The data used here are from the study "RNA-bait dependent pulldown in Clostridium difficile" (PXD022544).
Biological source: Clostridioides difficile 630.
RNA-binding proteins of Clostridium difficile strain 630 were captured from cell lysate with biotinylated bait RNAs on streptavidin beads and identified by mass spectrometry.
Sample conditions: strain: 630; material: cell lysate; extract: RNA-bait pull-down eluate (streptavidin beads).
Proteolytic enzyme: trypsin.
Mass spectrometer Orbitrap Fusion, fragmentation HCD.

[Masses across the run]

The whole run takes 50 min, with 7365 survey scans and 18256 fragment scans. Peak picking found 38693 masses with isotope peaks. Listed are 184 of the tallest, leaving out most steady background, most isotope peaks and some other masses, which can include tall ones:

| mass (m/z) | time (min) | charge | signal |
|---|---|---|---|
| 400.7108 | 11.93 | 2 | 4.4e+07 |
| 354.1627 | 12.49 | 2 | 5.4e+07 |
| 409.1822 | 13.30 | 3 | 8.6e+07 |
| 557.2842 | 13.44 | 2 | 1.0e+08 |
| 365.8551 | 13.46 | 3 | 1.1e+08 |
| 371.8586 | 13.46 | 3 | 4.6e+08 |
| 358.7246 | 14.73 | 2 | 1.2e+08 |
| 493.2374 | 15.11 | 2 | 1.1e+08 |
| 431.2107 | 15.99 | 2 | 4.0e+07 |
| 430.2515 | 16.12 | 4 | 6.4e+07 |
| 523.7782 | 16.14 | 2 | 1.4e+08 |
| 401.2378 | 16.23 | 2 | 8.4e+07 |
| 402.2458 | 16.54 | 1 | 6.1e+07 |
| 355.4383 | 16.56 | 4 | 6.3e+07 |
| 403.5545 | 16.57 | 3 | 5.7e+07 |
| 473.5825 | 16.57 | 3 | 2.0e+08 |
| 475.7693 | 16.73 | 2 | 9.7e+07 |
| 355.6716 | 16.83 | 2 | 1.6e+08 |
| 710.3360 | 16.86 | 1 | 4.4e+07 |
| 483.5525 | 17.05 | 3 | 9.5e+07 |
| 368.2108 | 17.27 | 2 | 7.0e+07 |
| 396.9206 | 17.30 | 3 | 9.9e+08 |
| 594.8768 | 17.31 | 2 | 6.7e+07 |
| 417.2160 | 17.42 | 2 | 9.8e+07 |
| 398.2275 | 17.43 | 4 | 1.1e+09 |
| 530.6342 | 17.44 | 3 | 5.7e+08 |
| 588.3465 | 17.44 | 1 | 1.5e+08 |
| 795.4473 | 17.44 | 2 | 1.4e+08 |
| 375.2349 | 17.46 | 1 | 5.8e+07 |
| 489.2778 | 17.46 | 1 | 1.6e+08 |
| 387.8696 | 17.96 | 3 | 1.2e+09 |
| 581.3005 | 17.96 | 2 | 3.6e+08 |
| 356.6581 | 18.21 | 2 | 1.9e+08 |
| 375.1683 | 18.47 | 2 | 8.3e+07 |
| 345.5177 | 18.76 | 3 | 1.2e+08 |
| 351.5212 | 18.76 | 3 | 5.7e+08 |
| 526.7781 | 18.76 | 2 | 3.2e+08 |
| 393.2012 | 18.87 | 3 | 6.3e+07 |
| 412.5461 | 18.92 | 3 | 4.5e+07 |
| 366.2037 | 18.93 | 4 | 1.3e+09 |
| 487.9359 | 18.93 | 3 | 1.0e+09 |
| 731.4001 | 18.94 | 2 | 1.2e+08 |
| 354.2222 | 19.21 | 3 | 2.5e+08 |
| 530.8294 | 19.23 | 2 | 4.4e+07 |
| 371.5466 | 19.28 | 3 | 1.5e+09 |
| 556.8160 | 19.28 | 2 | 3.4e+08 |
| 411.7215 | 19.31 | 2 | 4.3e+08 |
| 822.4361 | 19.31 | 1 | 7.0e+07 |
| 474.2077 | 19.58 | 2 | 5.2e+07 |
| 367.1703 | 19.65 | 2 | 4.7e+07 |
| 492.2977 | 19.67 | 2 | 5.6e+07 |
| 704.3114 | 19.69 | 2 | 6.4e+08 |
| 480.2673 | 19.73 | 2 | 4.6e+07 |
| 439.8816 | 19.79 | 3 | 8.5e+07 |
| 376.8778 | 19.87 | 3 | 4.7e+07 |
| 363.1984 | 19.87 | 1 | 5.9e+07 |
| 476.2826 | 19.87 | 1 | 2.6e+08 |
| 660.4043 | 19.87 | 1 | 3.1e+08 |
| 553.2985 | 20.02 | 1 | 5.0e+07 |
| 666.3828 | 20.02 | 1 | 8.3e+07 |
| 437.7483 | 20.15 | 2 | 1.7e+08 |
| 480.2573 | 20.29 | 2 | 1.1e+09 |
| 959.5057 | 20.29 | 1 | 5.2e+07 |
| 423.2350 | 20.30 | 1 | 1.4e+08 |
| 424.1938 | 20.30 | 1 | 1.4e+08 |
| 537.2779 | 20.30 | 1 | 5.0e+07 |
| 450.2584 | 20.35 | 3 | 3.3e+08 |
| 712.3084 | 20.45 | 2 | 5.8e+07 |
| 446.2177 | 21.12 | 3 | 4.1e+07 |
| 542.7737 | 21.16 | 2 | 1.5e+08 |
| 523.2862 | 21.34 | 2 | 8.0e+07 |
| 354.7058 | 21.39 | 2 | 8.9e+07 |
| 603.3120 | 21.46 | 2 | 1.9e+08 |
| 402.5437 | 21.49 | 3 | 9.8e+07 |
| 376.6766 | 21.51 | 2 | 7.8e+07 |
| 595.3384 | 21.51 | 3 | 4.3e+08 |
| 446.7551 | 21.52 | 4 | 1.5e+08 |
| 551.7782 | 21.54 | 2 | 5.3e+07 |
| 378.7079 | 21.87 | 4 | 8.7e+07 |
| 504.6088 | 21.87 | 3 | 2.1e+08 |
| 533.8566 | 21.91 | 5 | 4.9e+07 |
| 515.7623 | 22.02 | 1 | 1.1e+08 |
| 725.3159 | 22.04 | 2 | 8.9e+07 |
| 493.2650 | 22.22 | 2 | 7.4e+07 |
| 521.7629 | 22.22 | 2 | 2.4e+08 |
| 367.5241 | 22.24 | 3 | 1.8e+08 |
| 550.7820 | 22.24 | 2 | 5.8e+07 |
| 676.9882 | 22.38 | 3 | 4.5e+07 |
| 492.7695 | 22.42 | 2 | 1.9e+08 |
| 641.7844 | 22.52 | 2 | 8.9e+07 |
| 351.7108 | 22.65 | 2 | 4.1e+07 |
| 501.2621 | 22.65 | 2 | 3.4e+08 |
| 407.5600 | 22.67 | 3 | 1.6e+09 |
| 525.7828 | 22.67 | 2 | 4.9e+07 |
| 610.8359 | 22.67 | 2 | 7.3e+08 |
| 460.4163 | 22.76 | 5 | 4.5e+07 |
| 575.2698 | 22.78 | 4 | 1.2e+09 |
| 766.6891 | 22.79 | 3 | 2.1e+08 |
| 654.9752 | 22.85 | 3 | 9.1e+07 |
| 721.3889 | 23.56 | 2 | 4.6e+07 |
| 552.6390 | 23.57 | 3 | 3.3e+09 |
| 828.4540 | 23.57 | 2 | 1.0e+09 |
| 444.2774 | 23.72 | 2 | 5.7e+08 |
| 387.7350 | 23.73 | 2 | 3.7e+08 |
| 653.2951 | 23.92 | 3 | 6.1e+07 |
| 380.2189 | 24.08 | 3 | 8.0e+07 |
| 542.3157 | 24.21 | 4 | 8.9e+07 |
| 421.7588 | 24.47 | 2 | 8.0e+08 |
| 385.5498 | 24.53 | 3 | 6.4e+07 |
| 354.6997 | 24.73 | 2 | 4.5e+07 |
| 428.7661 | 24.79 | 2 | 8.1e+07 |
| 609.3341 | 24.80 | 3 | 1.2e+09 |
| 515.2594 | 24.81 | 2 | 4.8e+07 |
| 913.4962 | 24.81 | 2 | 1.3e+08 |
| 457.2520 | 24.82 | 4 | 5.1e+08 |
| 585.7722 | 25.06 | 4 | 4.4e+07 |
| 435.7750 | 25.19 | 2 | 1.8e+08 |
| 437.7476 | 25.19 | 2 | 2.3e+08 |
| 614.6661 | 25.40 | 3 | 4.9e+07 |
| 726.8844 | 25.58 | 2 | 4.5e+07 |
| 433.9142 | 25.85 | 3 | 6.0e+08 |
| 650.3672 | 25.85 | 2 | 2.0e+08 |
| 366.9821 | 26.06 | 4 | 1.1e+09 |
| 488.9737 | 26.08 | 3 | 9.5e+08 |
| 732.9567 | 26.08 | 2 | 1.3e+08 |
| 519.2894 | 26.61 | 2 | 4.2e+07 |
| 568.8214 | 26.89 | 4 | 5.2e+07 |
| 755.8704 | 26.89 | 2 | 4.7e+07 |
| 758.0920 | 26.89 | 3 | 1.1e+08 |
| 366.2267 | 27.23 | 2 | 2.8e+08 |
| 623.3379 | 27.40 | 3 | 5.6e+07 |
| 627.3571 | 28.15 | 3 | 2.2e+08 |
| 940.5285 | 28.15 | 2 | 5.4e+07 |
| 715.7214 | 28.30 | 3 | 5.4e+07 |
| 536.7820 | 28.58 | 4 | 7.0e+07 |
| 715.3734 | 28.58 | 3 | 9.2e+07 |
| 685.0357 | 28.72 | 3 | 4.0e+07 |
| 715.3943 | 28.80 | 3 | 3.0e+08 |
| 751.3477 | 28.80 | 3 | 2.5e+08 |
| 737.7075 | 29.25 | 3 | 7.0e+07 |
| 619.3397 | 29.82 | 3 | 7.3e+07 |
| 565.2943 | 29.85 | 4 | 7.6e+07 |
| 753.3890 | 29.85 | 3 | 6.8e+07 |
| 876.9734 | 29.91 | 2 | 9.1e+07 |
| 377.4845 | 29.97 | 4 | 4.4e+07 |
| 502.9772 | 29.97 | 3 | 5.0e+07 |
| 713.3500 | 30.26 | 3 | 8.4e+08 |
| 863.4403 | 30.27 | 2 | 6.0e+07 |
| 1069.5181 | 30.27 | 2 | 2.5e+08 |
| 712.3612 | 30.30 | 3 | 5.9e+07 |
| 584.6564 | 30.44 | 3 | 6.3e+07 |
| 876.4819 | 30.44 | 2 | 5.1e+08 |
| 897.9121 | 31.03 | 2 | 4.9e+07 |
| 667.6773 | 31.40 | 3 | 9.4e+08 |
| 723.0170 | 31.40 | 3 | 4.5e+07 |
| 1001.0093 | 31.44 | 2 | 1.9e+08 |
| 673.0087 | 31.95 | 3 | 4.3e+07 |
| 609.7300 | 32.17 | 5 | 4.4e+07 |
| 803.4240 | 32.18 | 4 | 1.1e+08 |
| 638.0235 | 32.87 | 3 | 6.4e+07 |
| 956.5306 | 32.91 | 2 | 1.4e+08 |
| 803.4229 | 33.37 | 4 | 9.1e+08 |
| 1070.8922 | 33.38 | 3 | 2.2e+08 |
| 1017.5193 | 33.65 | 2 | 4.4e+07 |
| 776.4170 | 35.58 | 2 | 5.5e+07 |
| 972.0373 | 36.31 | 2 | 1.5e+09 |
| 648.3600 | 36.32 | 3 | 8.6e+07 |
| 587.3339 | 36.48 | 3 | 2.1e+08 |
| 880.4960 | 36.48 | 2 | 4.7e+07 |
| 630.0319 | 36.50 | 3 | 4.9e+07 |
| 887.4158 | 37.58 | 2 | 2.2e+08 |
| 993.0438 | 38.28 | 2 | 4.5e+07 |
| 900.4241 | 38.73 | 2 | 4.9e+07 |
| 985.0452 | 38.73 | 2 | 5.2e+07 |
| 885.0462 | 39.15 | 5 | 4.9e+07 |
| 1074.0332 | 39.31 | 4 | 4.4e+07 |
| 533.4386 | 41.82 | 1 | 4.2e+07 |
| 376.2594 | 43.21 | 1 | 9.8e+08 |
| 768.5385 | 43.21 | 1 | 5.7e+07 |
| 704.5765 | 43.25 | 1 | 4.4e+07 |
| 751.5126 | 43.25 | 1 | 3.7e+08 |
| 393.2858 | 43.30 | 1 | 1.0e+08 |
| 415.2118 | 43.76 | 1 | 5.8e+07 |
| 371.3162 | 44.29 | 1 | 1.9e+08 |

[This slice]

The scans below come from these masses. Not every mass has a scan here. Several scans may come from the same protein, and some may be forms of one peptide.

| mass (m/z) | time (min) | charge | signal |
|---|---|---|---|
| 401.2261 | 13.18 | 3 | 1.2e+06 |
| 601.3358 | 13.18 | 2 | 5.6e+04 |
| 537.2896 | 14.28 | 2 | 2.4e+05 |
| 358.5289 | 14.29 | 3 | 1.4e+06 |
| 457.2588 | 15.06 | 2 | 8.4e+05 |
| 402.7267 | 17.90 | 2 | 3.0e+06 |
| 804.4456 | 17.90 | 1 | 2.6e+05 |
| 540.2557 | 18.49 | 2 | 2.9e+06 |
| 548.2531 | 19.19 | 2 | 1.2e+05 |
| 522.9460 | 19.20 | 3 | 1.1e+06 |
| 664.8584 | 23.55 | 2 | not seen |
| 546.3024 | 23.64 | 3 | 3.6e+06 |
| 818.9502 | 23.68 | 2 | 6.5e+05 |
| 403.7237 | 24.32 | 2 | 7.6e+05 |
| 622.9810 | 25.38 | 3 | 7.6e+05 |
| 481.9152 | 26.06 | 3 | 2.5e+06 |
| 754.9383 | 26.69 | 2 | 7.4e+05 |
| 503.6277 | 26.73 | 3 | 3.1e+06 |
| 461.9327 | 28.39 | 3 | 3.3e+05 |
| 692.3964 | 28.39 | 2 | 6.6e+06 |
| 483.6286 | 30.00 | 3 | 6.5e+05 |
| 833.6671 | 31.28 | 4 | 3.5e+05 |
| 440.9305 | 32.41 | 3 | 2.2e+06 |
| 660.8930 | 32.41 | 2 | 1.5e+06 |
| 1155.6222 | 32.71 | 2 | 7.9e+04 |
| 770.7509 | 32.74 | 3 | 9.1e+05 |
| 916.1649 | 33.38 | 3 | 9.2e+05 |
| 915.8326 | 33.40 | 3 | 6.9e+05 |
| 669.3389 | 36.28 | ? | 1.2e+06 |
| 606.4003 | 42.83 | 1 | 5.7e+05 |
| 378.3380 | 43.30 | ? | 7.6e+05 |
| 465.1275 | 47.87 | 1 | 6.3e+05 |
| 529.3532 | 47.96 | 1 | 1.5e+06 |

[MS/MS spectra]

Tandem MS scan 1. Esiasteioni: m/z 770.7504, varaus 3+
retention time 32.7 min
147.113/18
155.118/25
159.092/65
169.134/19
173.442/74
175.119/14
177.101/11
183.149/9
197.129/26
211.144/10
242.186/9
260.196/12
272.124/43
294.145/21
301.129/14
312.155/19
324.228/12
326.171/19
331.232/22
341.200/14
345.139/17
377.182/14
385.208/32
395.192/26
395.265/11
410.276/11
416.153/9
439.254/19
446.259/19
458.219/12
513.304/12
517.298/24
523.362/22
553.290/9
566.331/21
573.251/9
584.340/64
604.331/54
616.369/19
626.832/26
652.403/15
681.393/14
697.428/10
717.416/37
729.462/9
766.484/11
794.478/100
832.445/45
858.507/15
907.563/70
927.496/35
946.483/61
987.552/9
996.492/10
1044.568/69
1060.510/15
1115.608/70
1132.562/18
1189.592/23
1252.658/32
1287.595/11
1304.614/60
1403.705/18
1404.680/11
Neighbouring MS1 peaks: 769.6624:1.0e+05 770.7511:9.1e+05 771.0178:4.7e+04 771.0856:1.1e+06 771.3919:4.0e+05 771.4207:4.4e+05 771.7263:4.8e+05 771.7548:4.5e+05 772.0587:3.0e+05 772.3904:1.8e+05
Identified fragments: y1 +K 147.113 | y2 +I 260.196 | y3 +A 331.232 | y4 +D 446.259 | y5 +A 517.298 | y6 +S 604.331 | y7 +L 717.416 | y8 +D 832.445 | y9 +N 946.483 | y10 +W 1132.562 | y11 +G 1189.592 | y12 +N[Deamidated] 1304.614 | b3 +AAE 272.124 | b4 +L 385.208 | b5 +K 513.304 | b6 +A 584.340 | b7 +P 681.393 | b7++ 341.200 | b8 +I 794.478 | b9 +I 907.563 | y2-H2O 242.186 | y12-NH3 1287.595 | b6-H2O 566.331 | a8 766.484 | internal PI-CO 183.149 | internal PI 211.144 | internal WN 301.129 | internal PII 324.228 | internal SADA 345.139 | internal APII 395.265 | internal LKAP 410.276 | W immonium 159.092
Peptide: AAELKAPIIVN[Deamidated]GWNDLSADAIK
Posterior probability: 90%
Also possible: none
Protein: Cell wall binding protein cwp2 (cwp2, Q183M5)

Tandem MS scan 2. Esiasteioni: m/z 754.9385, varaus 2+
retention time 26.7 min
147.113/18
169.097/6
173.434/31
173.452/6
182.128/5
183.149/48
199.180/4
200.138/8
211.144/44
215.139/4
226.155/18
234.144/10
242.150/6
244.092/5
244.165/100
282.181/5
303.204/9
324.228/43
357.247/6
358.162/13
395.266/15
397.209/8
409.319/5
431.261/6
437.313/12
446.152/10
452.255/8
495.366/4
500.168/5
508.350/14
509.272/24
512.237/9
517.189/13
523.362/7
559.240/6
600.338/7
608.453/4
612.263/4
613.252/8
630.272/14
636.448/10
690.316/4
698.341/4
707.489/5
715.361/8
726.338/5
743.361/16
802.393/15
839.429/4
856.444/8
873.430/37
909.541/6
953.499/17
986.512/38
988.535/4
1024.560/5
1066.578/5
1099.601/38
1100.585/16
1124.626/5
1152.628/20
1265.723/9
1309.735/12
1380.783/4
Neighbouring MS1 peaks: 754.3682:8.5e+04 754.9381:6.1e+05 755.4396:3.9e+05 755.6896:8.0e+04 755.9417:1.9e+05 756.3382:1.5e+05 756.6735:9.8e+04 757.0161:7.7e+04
Identified fragments: y1 +K 147.113 | y2 +P 244.165 | y3 +I 357.247 | y5 +NE 600.338 | y6 +D 715.361 | y7 +S 802.393 | y8 +A 873.430 | y9 +L 986.512 | y10 +L 1099.601 | y12 +PI 1309.735 | y13 +A 1380.783 | b2 +KA 200.138 | b5 +PIL 523.362 | b6 +L 636.448 | b7 +A 707.489 | b9 +SD 909.541 | b11 +NE 1152.628 | b12 +I 1265.723 | y2-H2O 226.155 | y6-NH3 698.341 | b2-H2O 182.128 | a5 495.366 | a6 608.453 | a11 1124.626 | internal AP 169.097 | internal PI-CO 183.149 | internal PI 211.144 | internal NE 244.092 | internal API 282.181 | internal PIL 324.228 | internal APIL 395.266 | internal PILL 437.313 | internal SDNE 446.152 | internal PILLA 508.350
Peptide: KAPILLASDNEIPK
Posterior probability: 99%
Also possible: none
Protein: Cell wall binding protein cwp2 (cwp2, Q183M5)

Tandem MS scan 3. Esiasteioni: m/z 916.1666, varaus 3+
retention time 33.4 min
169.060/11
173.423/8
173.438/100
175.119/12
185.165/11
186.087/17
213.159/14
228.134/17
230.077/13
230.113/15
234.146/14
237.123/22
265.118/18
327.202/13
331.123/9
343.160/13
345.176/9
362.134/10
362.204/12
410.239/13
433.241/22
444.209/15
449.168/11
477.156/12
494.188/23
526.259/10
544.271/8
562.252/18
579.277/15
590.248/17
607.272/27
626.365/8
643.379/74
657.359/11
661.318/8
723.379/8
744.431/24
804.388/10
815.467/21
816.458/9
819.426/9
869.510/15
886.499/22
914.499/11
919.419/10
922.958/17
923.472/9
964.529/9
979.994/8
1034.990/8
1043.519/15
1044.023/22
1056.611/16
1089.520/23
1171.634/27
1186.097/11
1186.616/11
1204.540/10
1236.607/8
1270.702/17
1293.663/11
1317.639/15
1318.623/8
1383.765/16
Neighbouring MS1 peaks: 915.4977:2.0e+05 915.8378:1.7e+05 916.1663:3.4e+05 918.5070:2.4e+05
Identified fragments: y2 +SK 234.146 | y3 +Q 362.204 | y4 +A 433.241 | y6 +PL 643.379 | y7 +T 744.431 | y8 +A 815.467 | y9 +A 886.499 | y11 +GL 1056.611 | y12 +D 1171.634 | y13 +V 1270.702 | b2 +YT 265.118 | b4 +DN 494.188 | b5 +I 607.272 | b7 +VI 819.426 | y3-NH3 345.176 | b3-H2O 362.134 | b5-NH3 590.248 | a2 237.123 | a5 579.277 | internal NIV 327.202 | internal TDN 331.123 | internal DNI 343.160 | internal PLAQ 410.239 | internal TDNI 444.209
Peptide: YTDNIVIVNSNKLVDGLAATPLAQSK as its M+2 isotope
Posterior probability: 40%
Also possible: YTDNIVIVN[Deamidated]SNKLVDGLAATPLAQSK as its M+1 isotope (prob. 30%); YTDNIVIVNSN[Deamidated]KLVDGLAATPLAQSK as its M+1 isotope (prob. 30%)
Either deamidation, or the instrument picked a heavier isotope.
Protein: Cell wall binding protein cwp2 (cwp2, Q183M5)

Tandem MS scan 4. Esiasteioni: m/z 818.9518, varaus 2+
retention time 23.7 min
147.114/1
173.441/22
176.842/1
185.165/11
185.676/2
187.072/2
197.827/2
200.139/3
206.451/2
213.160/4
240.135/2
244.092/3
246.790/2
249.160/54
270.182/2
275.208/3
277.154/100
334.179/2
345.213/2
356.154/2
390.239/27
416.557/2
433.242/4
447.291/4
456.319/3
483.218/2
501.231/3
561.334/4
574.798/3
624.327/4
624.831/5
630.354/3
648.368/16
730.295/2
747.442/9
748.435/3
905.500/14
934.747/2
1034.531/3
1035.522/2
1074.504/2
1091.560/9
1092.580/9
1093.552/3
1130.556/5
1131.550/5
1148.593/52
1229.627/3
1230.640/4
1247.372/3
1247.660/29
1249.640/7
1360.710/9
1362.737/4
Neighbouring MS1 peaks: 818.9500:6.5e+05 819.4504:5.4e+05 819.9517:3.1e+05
Identified fragments: y1 +K 147.114 | y2 +K 275.208 | y4 +TA 447.291 | y5 +N 561.334 | y6 +S 648.368 | y7 +V 747.442 | y9 +SA 905.500 | y10 +E 1034.531 | y11 +G 1091.560 | y12 +G 1148.593 | y12++ 574.798 | y13 +V 1247.660 | y13++ 624.327 | b2 +IY 277.154 | b3 +I 390.239 | y6-H2O 630.354 | y12-NH3 1131.550 | y13-H2O 1229.627 | y13-NH3 1230.640 | a2 249.160 | internal IV-CO 185.165 | internal GE 187.072 | internal AK 200.139 | internal IV 213.160 | internal GGE 244.092 | internal IVG 270.182 | internal YIVG 433.242 | y13++ 13C 624.831
Peptide: IYIVGGESAVSNTAKK
Posterior probability: 99%
Also possible: none
Protein: Cell wall binding protein cwp2 (cwp2, Q183M5)

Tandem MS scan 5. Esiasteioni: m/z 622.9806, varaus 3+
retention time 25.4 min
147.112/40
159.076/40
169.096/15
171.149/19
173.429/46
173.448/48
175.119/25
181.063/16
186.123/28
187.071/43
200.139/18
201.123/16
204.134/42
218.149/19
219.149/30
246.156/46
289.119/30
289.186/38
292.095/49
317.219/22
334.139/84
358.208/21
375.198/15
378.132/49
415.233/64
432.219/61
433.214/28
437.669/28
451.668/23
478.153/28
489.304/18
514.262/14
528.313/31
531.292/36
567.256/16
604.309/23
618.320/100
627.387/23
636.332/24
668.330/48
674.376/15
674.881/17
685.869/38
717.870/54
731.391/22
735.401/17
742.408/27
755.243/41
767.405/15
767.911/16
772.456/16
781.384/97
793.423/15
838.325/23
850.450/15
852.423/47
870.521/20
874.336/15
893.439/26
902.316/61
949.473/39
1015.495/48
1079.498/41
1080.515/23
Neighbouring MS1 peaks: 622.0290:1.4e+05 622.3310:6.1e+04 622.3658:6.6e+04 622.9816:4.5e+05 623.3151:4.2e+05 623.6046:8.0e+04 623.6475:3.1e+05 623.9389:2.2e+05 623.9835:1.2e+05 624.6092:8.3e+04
Identified fragments: y1 +K 147.112 | y2 +A 218.149 | y3 +A 289.186 | y5 +SI 489.304 | y6 +M[Oxidation] 636.332 | y9 +ADA 893.439 | y11 +GE 1079.498 | y12++ +K 604.309 | y14++ +GA 668.330 | y15++ +V 717.870 | y16++ +V 767.405 | b2 +DA 187.071 | b3 +F 334.139 | b4 +V 433.214 | y2-H2O 200.139 | y2-NH3 201.123 | y6-H2O 618.320 | y15-CH4SO++ 685.869 | y16-CH4SO++ 735.401 | b5-H2O 514.262 | a2 159.076 | y16++ 13C 767.911
Peptide: DAFVVGAKGEADAM[Oxidation]SIAAK
Posterior probability: 99%
Also possible: none
Protein: Cell wall binding protein cwp2 (cwp2, Q183M5)

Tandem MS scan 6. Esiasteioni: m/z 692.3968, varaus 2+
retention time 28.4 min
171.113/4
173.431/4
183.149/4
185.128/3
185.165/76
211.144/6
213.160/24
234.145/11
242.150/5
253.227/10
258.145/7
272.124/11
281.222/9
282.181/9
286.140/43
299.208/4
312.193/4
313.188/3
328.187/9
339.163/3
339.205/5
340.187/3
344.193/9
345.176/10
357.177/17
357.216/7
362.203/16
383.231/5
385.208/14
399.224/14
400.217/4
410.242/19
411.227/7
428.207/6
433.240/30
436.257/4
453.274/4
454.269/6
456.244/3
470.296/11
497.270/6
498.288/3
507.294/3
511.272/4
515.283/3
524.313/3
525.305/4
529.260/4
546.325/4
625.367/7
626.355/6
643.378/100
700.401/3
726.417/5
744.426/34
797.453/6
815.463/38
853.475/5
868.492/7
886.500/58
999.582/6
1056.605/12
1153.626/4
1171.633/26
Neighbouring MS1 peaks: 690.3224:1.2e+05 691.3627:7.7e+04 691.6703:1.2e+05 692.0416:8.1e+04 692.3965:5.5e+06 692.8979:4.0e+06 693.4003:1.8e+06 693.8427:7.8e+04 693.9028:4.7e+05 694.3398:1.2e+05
Identified fragments: y2 +SK 234.145 | y3 +Q 362.203 | y4 +A 433.240 | y5 +L 546.325 | y6 +P 643.378 | y7 +T 744.426 | y8 +A 815.463 | y9 +A 886.500 | y10 +L 999.582 | y11 +G 1056.605 | y12 +D 1171.633 | b2 +LV 213.160 | b3 +D 328.187 | b4 +G 385.208 | b5 +L 498.288 | y3-H2O 344.193 | y3-NH3 345.176 | y6-H2O 625.367 | y6-NH3 626.355 | y7-H2O 726.417 | y8-H2O 797.453 | y9-H2O 868.492 | y12-H2O 1153.626 | a2 185.165 | a4 357.216 | a5 470.296 | internal GL 171.113 | internal PL-CO 183.149 | internal LA 185.128 | internal PL 211.144 | internal GLA 242.150 | internal VDG 272.124 | internal PLA 282.181 | internal DGL 286.140 | internal TPL 312.193 | internal LAQ 313.188 | internal DGLA 357.177 | internal ATPL 383.231 | internal LAQS 400.217 | internal PLAQ 410.242 | internal PLAQS 497.270
Peptide: LVDGLAATPLAQSK
Posterior probability: 99%
Also possible: none
Protein: Cell wall binding protein cwp2 (cwp2, Q183M5)

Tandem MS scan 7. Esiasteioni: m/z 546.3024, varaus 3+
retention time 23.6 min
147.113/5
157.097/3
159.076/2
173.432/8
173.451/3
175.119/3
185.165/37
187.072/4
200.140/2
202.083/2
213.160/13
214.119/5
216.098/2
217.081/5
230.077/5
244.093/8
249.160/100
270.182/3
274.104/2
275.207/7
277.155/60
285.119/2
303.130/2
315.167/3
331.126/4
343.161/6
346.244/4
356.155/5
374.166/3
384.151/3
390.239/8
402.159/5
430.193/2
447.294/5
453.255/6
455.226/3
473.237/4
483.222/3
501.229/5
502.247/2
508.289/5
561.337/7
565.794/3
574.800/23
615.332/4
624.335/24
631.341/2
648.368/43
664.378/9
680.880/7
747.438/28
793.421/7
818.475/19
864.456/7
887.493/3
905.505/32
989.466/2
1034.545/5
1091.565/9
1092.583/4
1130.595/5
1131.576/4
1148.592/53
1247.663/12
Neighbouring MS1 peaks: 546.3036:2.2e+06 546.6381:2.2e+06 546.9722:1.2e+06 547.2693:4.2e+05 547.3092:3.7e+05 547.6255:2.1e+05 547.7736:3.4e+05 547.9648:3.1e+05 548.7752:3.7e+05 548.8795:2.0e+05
The same neutral mass as scan 4, at another charge and at about the same time. The peaks in common include scan 4's y7, y9, y10, y11, y12, y12++, y13 and y13++.
Identified fragments: y1 +K 147.113 | y2 +K 275.207 | y3 +A 346.244 | y4 +T 447.294 | y5 +N 561.337 | y6 +S 648.368 | y7 +V 747.438 | y8 +A 818.475 | y9 +S 905.505 | y9++ 453.255 | y10 +E 1034.545 | y11 +G 1091.565 | y12 +G 1148.592 | y12++ 574.800 | y13 +V 1247.663 | y13++ 624.335 | y14++ +I 680.880 | b2 +IY 277.155 | b3 +I 390.239 | y6-NH3 631.341 | y9-H2O 887.493 | y12-NH3 1131.576 | y12-H2O++ 565.794 | y13-H2O++ 615.332 | a2 249.160 | internal VG 157.097 | internal SA 159.076 | internal IV-CO 185.165 | internal GE 187.072 | internal AK 200.140 | internal SN 202.083 | internal IV 213.160 | internal VGG 214.119 | internal NT 216.098 | internal ES 217.081 | internal GGE 244.093 | internal IVG 270.182 | internal GES 274.104 | internal SNT-H2O 285.119 | internal SNT 303.130 | internal GGES 331.126 | internal VGGE 343.161 | internal SNTA 374.166
Peptide: IYIVGGESAVSNTAKK
Posterior probability: 99%
Also possible: none
Protein: Cell wall binding protein cwp2 (cwp2, Q183M5)

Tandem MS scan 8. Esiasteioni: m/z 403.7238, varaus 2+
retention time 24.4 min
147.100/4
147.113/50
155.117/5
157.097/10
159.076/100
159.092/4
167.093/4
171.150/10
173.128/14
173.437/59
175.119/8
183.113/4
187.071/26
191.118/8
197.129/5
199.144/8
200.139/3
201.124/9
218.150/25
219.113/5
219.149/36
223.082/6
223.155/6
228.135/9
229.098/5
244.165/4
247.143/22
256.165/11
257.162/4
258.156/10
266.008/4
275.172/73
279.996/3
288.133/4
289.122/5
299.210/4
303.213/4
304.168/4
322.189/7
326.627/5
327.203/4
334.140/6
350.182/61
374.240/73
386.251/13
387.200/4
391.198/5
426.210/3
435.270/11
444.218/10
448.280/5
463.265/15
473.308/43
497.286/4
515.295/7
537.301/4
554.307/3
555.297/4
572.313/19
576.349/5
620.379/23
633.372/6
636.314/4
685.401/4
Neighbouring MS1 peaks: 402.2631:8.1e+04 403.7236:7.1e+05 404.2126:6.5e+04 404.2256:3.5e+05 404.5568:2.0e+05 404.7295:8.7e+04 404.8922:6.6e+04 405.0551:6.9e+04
Relative to scan 5, the neutral mass is about 1060.49 Da lighter. Recurring here: that scan's b2, b3, y1 and y2.
Identified fragments: y1 +K 147.113 | y2 +A 218.150 | y3 +G 275.172 | y4 +V 374.240 | y5 +V 473.308 | y6 +F 620.379 | b2 +DA 187.071 | b3 +F 334.140 | y2-H2O 200.139 | y2-NH3 201.124 | y3-H2O 257.162 | a2 159.076 | internal VG 157.097 | internal VV-CO 171.150 | internal AF-CO 191.118 | internal VV 199.144 | internal AF 219.113 | internal FV-CO 219.149 | internal VGA 228.135 | internal FV 247.143 | internal VVG 256.165 | internal VVGA 327.203
Peptide: DAFVVGAK
Posterior probability: 99%
Also possible: none
Protein: Cell wall binding protein cwp2 (cwp2, Q183M5)

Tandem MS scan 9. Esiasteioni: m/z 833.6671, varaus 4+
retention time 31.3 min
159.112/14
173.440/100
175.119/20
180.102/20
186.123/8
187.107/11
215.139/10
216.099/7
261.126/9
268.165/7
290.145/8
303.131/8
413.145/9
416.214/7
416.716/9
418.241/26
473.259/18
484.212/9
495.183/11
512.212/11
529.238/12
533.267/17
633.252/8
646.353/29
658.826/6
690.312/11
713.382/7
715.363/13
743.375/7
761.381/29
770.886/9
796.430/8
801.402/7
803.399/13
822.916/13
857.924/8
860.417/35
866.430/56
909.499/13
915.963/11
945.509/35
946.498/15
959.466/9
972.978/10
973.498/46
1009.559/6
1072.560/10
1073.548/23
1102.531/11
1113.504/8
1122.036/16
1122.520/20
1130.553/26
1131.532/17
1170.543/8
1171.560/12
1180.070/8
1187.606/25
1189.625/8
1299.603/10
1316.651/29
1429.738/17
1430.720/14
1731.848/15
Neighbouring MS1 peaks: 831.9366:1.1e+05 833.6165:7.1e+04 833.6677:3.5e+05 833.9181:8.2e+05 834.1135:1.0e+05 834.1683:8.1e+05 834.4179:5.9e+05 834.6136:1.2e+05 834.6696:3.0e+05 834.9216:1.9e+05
Identified fragments: y1 +R 175.119 | y2 +D 290.145 | y3 +K 418.241 | y4 +D 533.267 | y5 +I 646.353 | y6 +D 761.381 | y7++ +A 416.716 | y8 +L 945.509 | y8++ 473.259 | y9 +Q 1073.548 | y10 +N 1187.606 | y11 +E 1316.651 | y11++ 658.826 | y12 +I 1429.738 | y12++ 715.363 | y14++ +SQ 822.916 | y15 +S 1731.848 | y15++ 866.430 | y16++ +V 915.963 | y17++ +N 972.978 | y21++ 1130.553 | y22++ +V 1180.070 | b2 +LM[Oxidation] 261.126 | b6 690.312 | b7 +I 803.399 | b8 +G 860.417 | b9 +I 973.498 | b10 +V 1072.560 | y6-H2O 743.375 | y11-NH3 1299.603 | y13-NH3++ 770.886 | y15-NH3++ 857.924 | y21-NH3++ 1122.036 | y22-NH3++ 1171.560 | b9-CH4SO 909.499 | internal VS-CO 159.112 | internal GK 186.123 | internal VS 187.107 | internal SQ 216.099 | internal SSQ 303.131 | internal SSQI 416.214
Peptide: LM[Oxidation]DGKEIGIVGGSNNVSSQIENQLADIDKDR
Posterior probability: 99%
Also possible: none
Protein: Cell wall binding protein cwp2 (cwp2, Q183M5)

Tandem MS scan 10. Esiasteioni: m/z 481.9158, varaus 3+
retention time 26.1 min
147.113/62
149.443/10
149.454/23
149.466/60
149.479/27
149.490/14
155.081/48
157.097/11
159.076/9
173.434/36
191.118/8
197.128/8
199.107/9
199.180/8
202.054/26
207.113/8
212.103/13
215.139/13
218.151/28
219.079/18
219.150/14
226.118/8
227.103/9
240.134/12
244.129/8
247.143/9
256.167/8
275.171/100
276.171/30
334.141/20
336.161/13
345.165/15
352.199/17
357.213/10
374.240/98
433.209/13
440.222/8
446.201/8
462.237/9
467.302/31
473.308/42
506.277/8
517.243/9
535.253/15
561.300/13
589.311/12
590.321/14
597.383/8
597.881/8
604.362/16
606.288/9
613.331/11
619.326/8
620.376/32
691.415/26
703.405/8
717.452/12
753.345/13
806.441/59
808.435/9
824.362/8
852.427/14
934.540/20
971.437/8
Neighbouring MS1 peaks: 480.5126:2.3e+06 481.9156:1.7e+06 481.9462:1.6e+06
Relative to scan 8, this peptide measures about 637.29 Da heavier. The peaks in common include that scan's y1, y2, y3, y4, y5 and y6. Shifted by that mass: that scan's b2 to 824.362 (b8 here), b3 to 971.437 (b9 here).
Identified fragments: y1 +K 147.113 | y2 +A 218.151 | y3 +G 275.171 | y4 +V 374.240 | y5 +V 473.308 | y6 +F 620.376 | y7 +A 691.415 | y8 +D 806.441 | y9 +K 934.540 | y12++ +GSF 613.331 | b2 +AM[Oxidation] 219.079 | b8 824.362 | b9 +F 971.437 | y4-NH3 357.213 | b2-CH4SO 155.081 | b3-CH4SO 212.103 | b5-CH4SO 446.201 | internal VG 157.097 | internal FV-CO 219.150 | internal KD 244.129 | internal FV 247.143 | internal VVG 256.167 | internal FK 276.171 | internal DAF 334.141 | internal DAFV 433.209 | internal FKDA 462.237
Peptide: AM[Oxidation]GSFKDAFVVGAK
Posterior probability: 99%
Also possible: none
Protein: Cell wall binding protein cwp2 (cwp2, Q183M5)

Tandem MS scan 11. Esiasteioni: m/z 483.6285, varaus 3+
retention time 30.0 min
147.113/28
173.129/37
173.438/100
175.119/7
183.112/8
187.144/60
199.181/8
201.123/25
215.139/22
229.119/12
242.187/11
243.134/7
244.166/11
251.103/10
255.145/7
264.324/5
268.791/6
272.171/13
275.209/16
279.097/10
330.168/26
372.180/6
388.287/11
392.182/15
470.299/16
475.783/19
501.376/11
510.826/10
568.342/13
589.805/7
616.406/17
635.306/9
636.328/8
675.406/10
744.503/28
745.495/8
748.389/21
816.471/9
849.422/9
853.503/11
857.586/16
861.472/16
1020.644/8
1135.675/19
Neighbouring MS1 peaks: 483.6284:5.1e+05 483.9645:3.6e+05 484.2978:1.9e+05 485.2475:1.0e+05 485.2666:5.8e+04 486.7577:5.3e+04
Identified fragments: y1 +K 147.113 | y2 +K 275.209 | y3 +I 388.287 | y4 +I 501.376 | y5 +D 616.406 | y6 +K 744.503 | y7 +I 857.586 | y8 +Y 1020.644 | y8++ 510.826 | y9 +D 1135.675 | y9++ 568.342 | y11++ +TL 675.406 | b2 +VT 201.123 | b2-H2O 183.112 | a2 173.129 | internal TLD 330.168 | internal LDY 392.182 | internal IKDI 470.299
Peptide: VTLDYIKDIIKK
Posterior probability: 99%
Also possible: none
Protein: Cell wall binding protein cwp2 (cwp2, Q183M5)

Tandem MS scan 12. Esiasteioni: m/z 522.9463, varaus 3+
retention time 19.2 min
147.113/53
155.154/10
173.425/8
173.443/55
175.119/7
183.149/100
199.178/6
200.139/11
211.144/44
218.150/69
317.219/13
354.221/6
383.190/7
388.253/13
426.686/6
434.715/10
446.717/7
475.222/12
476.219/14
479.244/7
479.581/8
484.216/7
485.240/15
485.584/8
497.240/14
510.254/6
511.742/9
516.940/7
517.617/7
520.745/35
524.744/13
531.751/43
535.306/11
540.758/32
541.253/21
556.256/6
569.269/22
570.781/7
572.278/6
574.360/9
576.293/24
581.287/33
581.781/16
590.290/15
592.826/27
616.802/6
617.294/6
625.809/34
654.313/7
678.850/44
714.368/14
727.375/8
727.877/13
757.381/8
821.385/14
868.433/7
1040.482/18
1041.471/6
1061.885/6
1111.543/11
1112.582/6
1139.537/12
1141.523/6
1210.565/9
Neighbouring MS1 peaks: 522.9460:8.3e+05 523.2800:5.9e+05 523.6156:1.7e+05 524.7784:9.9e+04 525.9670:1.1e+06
Identified fragments: y1 +K 147.113 | y2 +A 218.150 | y3 +V 317.219 | y4 +A 388.253 | y6 +SV 574.360 | y10++ 535.306 | y11++ +D 592.826 | y13++ +GD 678.850 | y14++ +A 714.368 | b2 +[Delta:H(2)C(2)]-LA 211.144 | b4 +GD 383.190 | b6 +DR 654.313 | b8++ +HT 446.717 | b9++ +T 497.240 | b10++ +S 540.758 | b11++ +V 590.290 | b12++ +A 625.809 | y2-H2O 200.139 | b10-H2O++ 531.751 | b11-H2O++ 581.287 | b11-NH3++ 581.781 | b12-H2O++ 616.802 | b12-NH3++ 617.294 | a2 183.149 | prec-H2O+++ 516.940
Peptide: [Delta:H(2)C(2)]-LAGDDRHTTSVAVAK
Posterior probability: 80%
Also possible: none
Protein: Cell wall binding protein cwp2 (cwp2, Q183M5), if the peptide is right

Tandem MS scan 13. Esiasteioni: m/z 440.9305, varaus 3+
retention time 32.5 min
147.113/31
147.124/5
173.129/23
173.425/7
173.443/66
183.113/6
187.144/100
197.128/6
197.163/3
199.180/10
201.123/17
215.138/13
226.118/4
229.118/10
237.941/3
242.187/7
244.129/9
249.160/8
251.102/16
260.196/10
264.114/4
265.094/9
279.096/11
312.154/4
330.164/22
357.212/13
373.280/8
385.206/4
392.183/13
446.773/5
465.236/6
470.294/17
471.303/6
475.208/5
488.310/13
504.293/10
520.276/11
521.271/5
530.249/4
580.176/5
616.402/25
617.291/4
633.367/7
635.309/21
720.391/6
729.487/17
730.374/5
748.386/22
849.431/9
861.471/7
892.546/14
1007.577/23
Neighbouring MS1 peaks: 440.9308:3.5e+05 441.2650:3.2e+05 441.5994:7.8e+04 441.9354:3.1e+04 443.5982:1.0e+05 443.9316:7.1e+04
Compared with scan 11, this peptide measures about 128.09 Da lighter. The peaks in common include scan 11's b2 and y1. Moved by the same mass: scan 11's y3 to 260.196 (y2 here), y4 to 373.280 (y3 here), y5 to 488.310 (y4 here), y6 to 616.402 (y5 here), y7 to 729.487 (y6 here).
Identified fragments: y1 +K 147.113 | y2 +I 260.196 | y3 +I 373.280 | y3++ 187.144 | y4 +D 488.310 | y5 +K 616.402 | y6 +I 729.487 | y7 +Y 892.546 | y8 +D 1007.577 | y8++ 504.293 | b2 +VT 201.123 | y2-H2O 242.187 | y4-H2O 470.294 | b2-H2O 183.113 | a2 173.129 | internal TL-H2O 197.128 | internal TL 215.138 | internal LD 229.118 | internal KD 244.129 | internal DY-CO 251.102 | internal DY 279.096 | internal TLD-H2O 312.154 | internal TLD 330.164 | internal IKD 357.212 | internal LDY 392.183 | internal DYIK 520.276
Peptide: VTLDYIKDIIK
Posterior probability: 99%
Also possible: none
Protein: Cell wall binding protein cwp2 (cwp2, Q183M5)

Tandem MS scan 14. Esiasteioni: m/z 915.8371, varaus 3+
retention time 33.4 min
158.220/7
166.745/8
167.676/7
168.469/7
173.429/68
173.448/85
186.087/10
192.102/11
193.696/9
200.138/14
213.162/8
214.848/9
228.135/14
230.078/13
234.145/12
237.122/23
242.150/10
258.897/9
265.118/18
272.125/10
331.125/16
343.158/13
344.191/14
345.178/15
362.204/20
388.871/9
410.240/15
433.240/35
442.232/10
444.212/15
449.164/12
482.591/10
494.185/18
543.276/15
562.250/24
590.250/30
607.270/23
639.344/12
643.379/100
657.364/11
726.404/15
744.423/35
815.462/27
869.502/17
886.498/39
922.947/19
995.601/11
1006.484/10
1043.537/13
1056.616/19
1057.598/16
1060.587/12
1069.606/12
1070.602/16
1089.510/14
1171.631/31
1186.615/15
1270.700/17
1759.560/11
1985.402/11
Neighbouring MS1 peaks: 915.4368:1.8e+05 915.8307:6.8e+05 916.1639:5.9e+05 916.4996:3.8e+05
Identified fragments: y2 +SK 234.145 | y3 +Q 362.204 | y4 +A 433.240 | y6 +PL 643.379 | y7 +T 744.423 | y8 +A 815.462 | y9 +A 886.498 | y12 +DGL 1171.631 | y13 +V 1270.700 | y21++ 1069.606 | b2 +YT 265.118 | b4 +DN 494.185 | b5 +I 607.270 | y3-H2O 344.191 | y3-NH3 345.178 | b5-NH3 590.250 | a2 237.122 | internal NI-CO 200.138 | internal IV 213.162 | internal NI 228.135 | internal DN 230.078 | internal GLA 242.150 | internal VDG 272.125 | internal TDN 331.125 | internal PLAQ 410.240 | internal DNIV 442.232 | internal TDNI 444.212
Peptide: YTDNIVIVNSNKLVDGLAATPLAQSK as its M+1 isotope
Posterior probability: 99%
Also possible: none
Protein: Cell wall binding protein cwp2 (cwp2, Q183M5)

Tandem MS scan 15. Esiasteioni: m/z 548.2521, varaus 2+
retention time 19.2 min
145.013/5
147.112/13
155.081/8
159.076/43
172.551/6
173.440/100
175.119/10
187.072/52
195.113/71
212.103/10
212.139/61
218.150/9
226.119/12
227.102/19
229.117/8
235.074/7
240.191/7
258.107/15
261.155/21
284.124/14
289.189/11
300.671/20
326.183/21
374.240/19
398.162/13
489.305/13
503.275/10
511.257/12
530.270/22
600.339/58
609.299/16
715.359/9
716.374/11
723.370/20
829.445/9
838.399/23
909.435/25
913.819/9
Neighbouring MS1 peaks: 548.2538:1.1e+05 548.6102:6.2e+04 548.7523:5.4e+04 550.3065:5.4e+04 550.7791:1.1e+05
Against scan 5, the neutral mass is about 771.43 Da lighter. The peaks in common include scan 5's y1, y2, y3 and y5.
Identified fragments: y1 +K 147.112 | y2 +A 218.150 | y3 +A 289.189 | y5 +SI 489.305 | y7 +AM[Dioxidation] 723.370 | y8 +D 838.399 | y9 +A 909.435 | b2 +GE 187.072 | b3 +A 258.107 | a2 159.076
Peptide: GEADAM[Dioxidation]SIAAK
Posterior probability: 90%
Also possible: none
Protein: Cell wall binding protein cwp2 (cwp2, Q183M5)

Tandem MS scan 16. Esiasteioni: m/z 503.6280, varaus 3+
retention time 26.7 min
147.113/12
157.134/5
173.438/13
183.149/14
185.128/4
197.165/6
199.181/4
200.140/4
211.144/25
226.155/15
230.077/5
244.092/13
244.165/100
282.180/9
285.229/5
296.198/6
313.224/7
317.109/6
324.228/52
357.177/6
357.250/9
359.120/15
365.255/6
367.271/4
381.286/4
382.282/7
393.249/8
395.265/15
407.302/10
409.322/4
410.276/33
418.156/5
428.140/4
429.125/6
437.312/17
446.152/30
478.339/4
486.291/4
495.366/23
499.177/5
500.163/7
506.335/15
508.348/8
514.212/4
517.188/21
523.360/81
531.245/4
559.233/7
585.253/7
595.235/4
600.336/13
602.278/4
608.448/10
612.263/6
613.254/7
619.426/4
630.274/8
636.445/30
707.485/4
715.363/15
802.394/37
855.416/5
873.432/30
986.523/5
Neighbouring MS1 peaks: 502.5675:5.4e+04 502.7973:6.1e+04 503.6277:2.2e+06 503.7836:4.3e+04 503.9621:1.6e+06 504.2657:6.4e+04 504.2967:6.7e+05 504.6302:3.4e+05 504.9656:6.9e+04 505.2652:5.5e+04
Same neutral mass as scan 2, in a different charge state and at about the same time. Recurring here: that scan's y1, y2, y3, y5, y6, y7, y8 and y9.
Identified fragments: y1 +K 147.113 | y2 +P 244.165 | y3 +I 357.250 | y4 +E 486.291 | y5 +N 600.336 | y6 +D 715.363 | y7 +S 802.394 | y8 +A 873.432 | y9 +L 986.523 | b2 +KA 200.140 | b4 +PI 410.276 | b5 +L 523.360 | b6 +L 636.445 | b7 +A 707.485 | y2-H2O 226.155 | y8-H2O 855.416 | b4-NH3 393.249 | b5-NH3 506.335 | a4 382.282 | a5 495.366 | a6 608.448 | internal LA-CO 157.134 | internal PI-CO 183.149 | internal LA 185.128 | internal PI 211.144 | internal DN 230.077 | internal NE 244.092 | internal API 282.180 | internal SDN 317.109 | internal PIL 324.228 | internal NEI 357.177 | internal DNE 359.120 | internal APIL 395.265 | internal PILL 437.312 | internal SDNE 446.152 | internal PILLA 508.348
Peptide: KAPILLASDNEIPK
Posterior probability: 99%
Also possible: none
Protein: Cell wall binding protein cwp2 (cwp2, Q183M5)

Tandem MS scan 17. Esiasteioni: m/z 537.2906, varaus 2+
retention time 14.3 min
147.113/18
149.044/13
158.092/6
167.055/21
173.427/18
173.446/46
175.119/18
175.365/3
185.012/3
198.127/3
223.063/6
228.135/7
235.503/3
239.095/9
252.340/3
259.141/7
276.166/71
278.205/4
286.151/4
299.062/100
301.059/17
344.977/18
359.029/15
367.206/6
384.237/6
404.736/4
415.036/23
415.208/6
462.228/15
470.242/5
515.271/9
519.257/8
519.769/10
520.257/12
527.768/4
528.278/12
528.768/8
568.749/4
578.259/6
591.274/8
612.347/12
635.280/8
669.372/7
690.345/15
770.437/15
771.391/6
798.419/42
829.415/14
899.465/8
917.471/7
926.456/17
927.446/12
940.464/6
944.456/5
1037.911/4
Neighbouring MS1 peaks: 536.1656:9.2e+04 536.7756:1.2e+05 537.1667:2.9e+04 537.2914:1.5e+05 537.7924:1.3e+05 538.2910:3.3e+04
Identified fragments: y1 +R 175.119 | y2 +T 276.166 | y4 +GE 462.228 | y5 +E 591.274 | y6 +V 690.345 | b2 +VQ 228.135 | b3 +R 384.237 | b5 +VE 612.347 | b6 +G 669.372 | b7 +E 798.419 | b8 +T 899.465 | y1-NH3 158.092 | y2-NH3 259.141 | y7-NH3 829.415 | y7-NH3++ 415.208 | b3-NH3 367.206 | prec-H2O++ 528.278 | prec-NH3++ 528.768
Peptide: VQRVEGETR
Posterior probability: 99%
Also possible: none
Protein: Cell wall binding protein cwp2 (cwp2, Q183M5)

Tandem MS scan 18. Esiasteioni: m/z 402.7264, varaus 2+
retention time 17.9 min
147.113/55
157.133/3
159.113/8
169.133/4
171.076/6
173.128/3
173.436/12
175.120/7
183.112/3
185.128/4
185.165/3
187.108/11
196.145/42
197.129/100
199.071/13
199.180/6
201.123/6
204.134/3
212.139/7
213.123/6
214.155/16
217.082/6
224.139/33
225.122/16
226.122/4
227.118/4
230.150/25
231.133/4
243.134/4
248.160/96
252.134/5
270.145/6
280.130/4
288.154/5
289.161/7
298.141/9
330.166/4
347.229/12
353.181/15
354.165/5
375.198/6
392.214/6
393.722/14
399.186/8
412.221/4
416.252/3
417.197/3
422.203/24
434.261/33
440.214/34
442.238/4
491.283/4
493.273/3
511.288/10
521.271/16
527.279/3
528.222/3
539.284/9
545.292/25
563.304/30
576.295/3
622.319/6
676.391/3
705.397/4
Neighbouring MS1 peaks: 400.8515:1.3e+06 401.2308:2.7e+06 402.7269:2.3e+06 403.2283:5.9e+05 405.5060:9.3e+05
Identified fragments: y1 +K 147.113 | y2 +T 248.160 | y3 +V 347.229 | y4 +S 434.261 | y5 +E 563.304 | y6 +L 676.391 | y2-H2O 230.150 | y2-NH3 231.133 | y4-H2O 416.252 | y5-H2O 545.292 | b2-H2O 224.139 | b2-NH3 225.122 | b3-H2O 353.181 | b3-NH3 354.165 | b4-H2O 440.214 | b5-H2O 539.284 | a2 214.155 | prec-H2O++ 393.722 | internal SV-CO 159.113 | internal VT-CO 173.128 | internal VT-H2O 183.112 | internal SV 187.108 | internal ES-H2O 199.071 | internal VT 201.123 | internal ES 217.082 | internal LE 243.134 | internal SVT-H2O 270.145 | internal SVT 288.154 | internal LES 330.166 | internal ESVT 417.197
Peptide: QLESVTK
Posterior probability: 98%
Also possible: none
Protein: Cell wall binding protein cwp2 (cwp2, Q183M5)

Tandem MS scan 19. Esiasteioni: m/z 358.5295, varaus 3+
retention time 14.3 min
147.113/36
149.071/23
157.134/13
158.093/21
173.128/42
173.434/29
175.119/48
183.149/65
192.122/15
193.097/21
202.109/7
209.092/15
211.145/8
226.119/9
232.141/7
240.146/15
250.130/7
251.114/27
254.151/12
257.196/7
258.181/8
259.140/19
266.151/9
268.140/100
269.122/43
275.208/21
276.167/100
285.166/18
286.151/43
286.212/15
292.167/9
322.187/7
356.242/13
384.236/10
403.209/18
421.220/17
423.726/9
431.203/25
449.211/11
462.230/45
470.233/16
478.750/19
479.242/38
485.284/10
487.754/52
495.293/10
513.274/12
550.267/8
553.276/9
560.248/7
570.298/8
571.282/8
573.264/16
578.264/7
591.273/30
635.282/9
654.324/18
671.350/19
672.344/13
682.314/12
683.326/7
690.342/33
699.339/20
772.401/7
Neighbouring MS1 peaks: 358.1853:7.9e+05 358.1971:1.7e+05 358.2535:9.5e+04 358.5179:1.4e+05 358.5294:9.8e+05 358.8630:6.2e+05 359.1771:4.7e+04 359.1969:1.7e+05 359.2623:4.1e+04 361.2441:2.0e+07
Same neutral mass as scan 17, at another charge and at about the same time. Recurring here: that scan's b3, y1, y2, y4, y5 and y6.
Identified fragments: y1 +R 175.119 | y2 +T 276.167 | y4 +GE 462.230 | y5 +E 591.273 | y6 +V 690.342 | y7++ +R 423.726 | y8++ +Q 487.754 | b3 +VQR 384.236 | y1-NH3 158.093 | y2-NH3 259.140 | y5-H2O 573.264 | y8-H2O++ 478.750 | y8-NH3++ 479.242 | a3 356.242 | internal QRVE 513.274
Peptide: VQRVEGETR
Posterior probability: 99%
Also possible: none
Protein: Cell wall binding protein cwp2 (cwp2, Q183M5)

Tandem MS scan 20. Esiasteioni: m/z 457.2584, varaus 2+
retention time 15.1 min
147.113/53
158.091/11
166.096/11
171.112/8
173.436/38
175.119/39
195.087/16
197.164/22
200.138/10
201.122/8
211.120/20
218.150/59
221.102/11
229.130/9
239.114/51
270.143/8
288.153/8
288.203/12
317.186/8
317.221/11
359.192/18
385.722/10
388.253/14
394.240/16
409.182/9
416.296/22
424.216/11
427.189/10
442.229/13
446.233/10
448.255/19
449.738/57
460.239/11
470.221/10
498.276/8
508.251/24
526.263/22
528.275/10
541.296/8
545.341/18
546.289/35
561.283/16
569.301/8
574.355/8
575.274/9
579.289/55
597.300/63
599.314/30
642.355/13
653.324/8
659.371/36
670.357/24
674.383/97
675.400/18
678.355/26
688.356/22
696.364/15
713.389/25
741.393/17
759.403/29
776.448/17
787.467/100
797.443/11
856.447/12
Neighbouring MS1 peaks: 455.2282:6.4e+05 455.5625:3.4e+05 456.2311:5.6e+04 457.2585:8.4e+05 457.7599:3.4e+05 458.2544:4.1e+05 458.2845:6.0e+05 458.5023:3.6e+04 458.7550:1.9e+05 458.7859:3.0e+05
Identified fragments: y1 +K 147.113 | y2 +A 218.150 | y3 +V 317.221 | y4 +A 388.253 | y6 +SV 574.355 | y7 +T 675.400 | y8 +T 776.448 | b2 +HT 239.114 | b4 +TS 427.189 | b5 +V 526.263 | b6 +A 597.300 | b7 +V 696.364 | y2-H2O 200.138 | y2-NH3 201.122 | b2-H2O 221.102 | b4-H2O 409.182 | b5-H2O 508.251 | b6-H2O 579.289 | b7-H2O 678.355 | a2 211.120 | a6 569.301 | prec-H2O++ 448.255 | internal TSV-H2O 270.143 | internal TSV 288.153 | internal TSVA 359.192
Peptide: HTTSVAVAK
Posterior probability: 99%
Also possible: none
Protein: Cell wall binding protein cwp2 (cwp2, Q183M5)

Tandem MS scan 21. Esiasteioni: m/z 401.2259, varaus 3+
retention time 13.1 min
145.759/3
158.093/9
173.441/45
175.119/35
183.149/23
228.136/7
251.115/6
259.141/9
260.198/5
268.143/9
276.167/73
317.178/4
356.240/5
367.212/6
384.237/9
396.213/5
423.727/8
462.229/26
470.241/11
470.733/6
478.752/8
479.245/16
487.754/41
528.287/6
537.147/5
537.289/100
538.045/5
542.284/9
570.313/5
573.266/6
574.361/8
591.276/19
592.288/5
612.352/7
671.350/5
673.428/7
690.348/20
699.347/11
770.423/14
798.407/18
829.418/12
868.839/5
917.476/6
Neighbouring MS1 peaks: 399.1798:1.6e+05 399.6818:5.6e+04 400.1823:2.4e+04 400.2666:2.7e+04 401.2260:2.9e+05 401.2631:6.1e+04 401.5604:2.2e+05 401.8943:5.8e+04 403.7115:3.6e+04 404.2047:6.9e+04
Relative to scan 19, this peptide measures about 128.09 Da heavier. The peaks in common include that scan's y1, y2, y4, y5, y6, y7++ and y8++.
Identified fragments: y1 +R 175.119 | y2 +T 276.167 | y4 +GE 462.229 | y5 +E 591.276 | y6 +V 690.348 | y7++ +R 423.727 | y8++ +Q 487.754 | y9++ +V 537.289 | y1-NH3 158.093 | y2-NH3 259.141 | y5-H2O 573.266 | y7-NH3 829.418 | y8-H2O++ 478.752 | y8-NH3++ 479.245 | y9-H2O++ 528.287 | internal VQ 228.136 | internal VQR 384.237
Peptide: KVQRVEGETR
Posterior probability: 99%
Also possible: none
Protein: Cell wall binding protein cwp2 (cwp2, Q183M5)

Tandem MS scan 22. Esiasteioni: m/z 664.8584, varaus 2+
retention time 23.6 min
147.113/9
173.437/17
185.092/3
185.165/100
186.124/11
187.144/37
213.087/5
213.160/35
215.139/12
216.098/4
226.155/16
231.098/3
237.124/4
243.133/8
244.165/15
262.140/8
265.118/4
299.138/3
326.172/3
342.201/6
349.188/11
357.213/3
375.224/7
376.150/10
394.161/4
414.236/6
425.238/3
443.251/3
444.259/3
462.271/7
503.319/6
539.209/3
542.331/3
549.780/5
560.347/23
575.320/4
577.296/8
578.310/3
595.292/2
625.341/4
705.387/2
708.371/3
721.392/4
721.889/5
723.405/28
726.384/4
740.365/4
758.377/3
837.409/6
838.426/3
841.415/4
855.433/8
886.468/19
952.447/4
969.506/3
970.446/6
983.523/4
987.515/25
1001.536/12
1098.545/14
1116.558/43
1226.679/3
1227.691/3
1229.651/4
Identified fragments: y1 +K 147.113 | y2 +D 262.140 | y3 +L 375.224 | y4 +K 503.319 | y6 +YG 723.405 | y7 +Y 886.468 | y8 +T 987.515 | y9 +E 1116.558 | y10 +I 1229.651 | b2 +VI 213.160 | b3 +E 342.201 | b4 +T 443.251 | y3-H2O 357.213 | y5-H2O 542.331 | y6-H2O 705.387 | y8-H2O 969.506 | y9-H2O 1098.545 | y9-H2O++ 549.780 | b4-H2O 425.238 | a2 185.165 | internal GK 186.124 | internal ET-H2O 213.087 | internal IE-CO 215.139 | internal ET 231.098 | internal TY-CO 237.124 | internal IE 243.133 | internal TY 265.118 | internal YGK 349.188 | internal ETY-H2O 376.150 | internal ETY 394.161 | internal GKLD 414.236 | internal YGKL 462.271
Peptide: VIETYYGKLDK
Posterior probability: 99%
Also possible: none
Protein: Cell wall binding protein cwp2 (cwp2, Q183M5)

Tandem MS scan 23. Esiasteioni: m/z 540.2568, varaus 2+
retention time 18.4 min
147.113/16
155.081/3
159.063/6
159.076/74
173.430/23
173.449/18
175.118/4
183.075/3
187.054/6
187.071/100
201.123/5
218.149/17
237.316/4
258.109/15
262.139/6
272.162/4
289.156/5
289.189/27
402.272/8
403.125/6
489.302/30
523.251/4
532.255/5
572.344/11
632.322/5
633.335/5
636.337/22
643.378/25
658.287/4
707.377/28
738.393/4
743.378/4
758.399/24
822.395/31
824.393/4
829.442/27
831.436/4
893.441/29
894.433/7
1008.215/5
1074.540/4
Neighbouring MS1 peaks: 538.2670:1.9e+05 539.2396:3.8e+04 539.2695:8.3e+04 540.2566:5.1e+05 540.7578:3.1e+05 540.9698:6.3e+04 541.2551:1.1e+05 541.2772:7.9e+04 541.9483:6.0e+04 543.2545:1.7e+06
Against scan 5, the neutral mass is about 787.42 Da lighter. Shared peaks include scan 5's y1, y2, y3, y5, y6 and y9.
Identified fragments: y1 +K 147.113 | y2 +A 218.149 | y3 +A 289.189 | y4 +I 402.272 | y5 +S 489.302 | y6 +M[Oxidation] 636.337 | y7 +A 707.377 | y8 +D 822.395 | y9 +A 893.441 | b2 +GE 187.071 | b3 +A 258.109 | y2-NH3 201.123 | y3-NH3 272.162 | y6-CH4SO 572.344 | y7-CH4SO 643.378 | y9-CH4SO 829.442 | a2 159.076
Peptide: GEADAM[Oxidation]SIAAK
Posterior probability: 99%
Also possible: none
Protein: Cell wall binding protein cwp2 (cwp2, Q183M5)

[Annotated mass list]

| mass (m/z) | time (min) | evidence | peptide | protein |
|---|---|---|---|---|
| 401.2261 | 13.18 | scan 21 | KVQRVEGETR | cwp2 |
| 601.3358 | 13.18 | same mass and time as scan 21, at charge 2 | KVQRVEGETR | cwp2 |
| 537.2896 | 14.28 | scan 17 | VQRVEGETR | cwp2 |
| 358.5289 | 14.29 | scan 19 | VQRVEGETR | cwp2 |
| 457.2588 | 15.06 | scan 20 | HTTSVAVAK | cwp2 |
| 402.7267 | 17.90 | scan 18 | QLESVTK | cwp2 |
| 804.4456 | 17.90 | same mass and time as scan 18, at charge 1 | QLESVTK | cwp2 |
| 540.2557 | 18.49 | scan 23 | GEADAM[Oxidation]SIAAK | cwp2 |
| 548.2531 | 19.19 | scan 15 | GEADAM[Dioxidation]SIAAK | cwp2 |
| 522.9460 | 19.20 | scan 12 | [Delta:H(2)C(2)]-LAGDDRHTTSVAVAK (uncertain) | cwp2, if the peptide is right |
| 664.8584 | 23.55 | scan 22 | VIETYYGKLDK | cwp2 |
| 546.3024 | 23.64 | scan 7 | IYIVGGESAVSNTAKK | cwp2 |
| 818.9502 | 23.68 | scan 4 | IYIVGGESAVSNTAKK | cwp2 |
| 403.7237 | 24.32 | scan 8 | DAFVVGAK | cwp2 |
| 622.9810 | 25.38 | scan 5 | DAFVVGAKGEADAM[Oxidation]SIAAK | cwp2 |
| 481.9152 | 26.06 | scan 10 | AM[Oxidation]GSFKDAFVVGAK | cwp2 |
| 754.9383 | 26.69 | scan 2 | KAPILLASDNEIPK | cwp2 |
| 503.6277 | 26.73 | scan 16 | KAPILLASDNEIPK | cwp2 |
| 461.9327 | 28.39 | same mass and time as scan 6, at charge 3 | LVDGLAATPLAQSK | cwp2 |
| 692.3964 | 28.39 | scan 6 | LVDGLAATPLAQSK | cwp2 |
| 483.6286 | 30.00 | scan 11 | VTLDYIKDIIKK | cwp2 |
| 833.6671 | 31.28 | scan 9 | LM[Oxidation]DGKEIGIVGGSNNVSSQIENQLADIDKDR | cwp2 |
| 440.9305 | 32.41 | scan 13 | VTLDYIKDIIK | cwp2 |
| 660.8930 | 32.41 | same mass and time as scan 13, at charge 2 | VTLDYIKDIIK | cwp2 |
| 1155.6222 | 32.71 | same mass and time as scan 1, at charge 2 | AAELKAPIIVN[Deamidated]GWNDLSADAIK | cwp2 |
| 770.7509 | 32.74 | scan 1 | AAELKAPIIVN[Deamidated]GWNDLSADAIK | cwp2 |
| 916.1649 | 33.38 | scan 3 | YTDNIVIVNSNKLVDGLAATPLAQSK as its M+2 isotope (uncertain) | cwp2 |
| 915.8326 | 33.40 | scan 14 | YTDNIVIVNSNKLVDGLAATPLAQSK as its M+1 isotope | cwp2 |
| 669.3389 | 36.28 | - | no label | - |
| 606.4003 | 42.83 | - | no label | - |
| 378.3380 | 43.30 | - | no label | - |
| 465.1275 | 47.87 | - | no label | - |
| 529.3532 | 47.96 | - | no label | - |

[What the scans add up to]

- Scans 1, 2, 3, 4, 5, 6, 7, 8, 9, 10, 11, 13, 14, 15, 16, 17, 18, 19, 20, 21, 22 and 23: 17 peptides of Cell wall binding protein cwp2 (cwp2, Q183M5). These scans cover residues 344-395, 401-423, 434-530 and 537-547 of its 623 residues. Scan 12 may belong here too.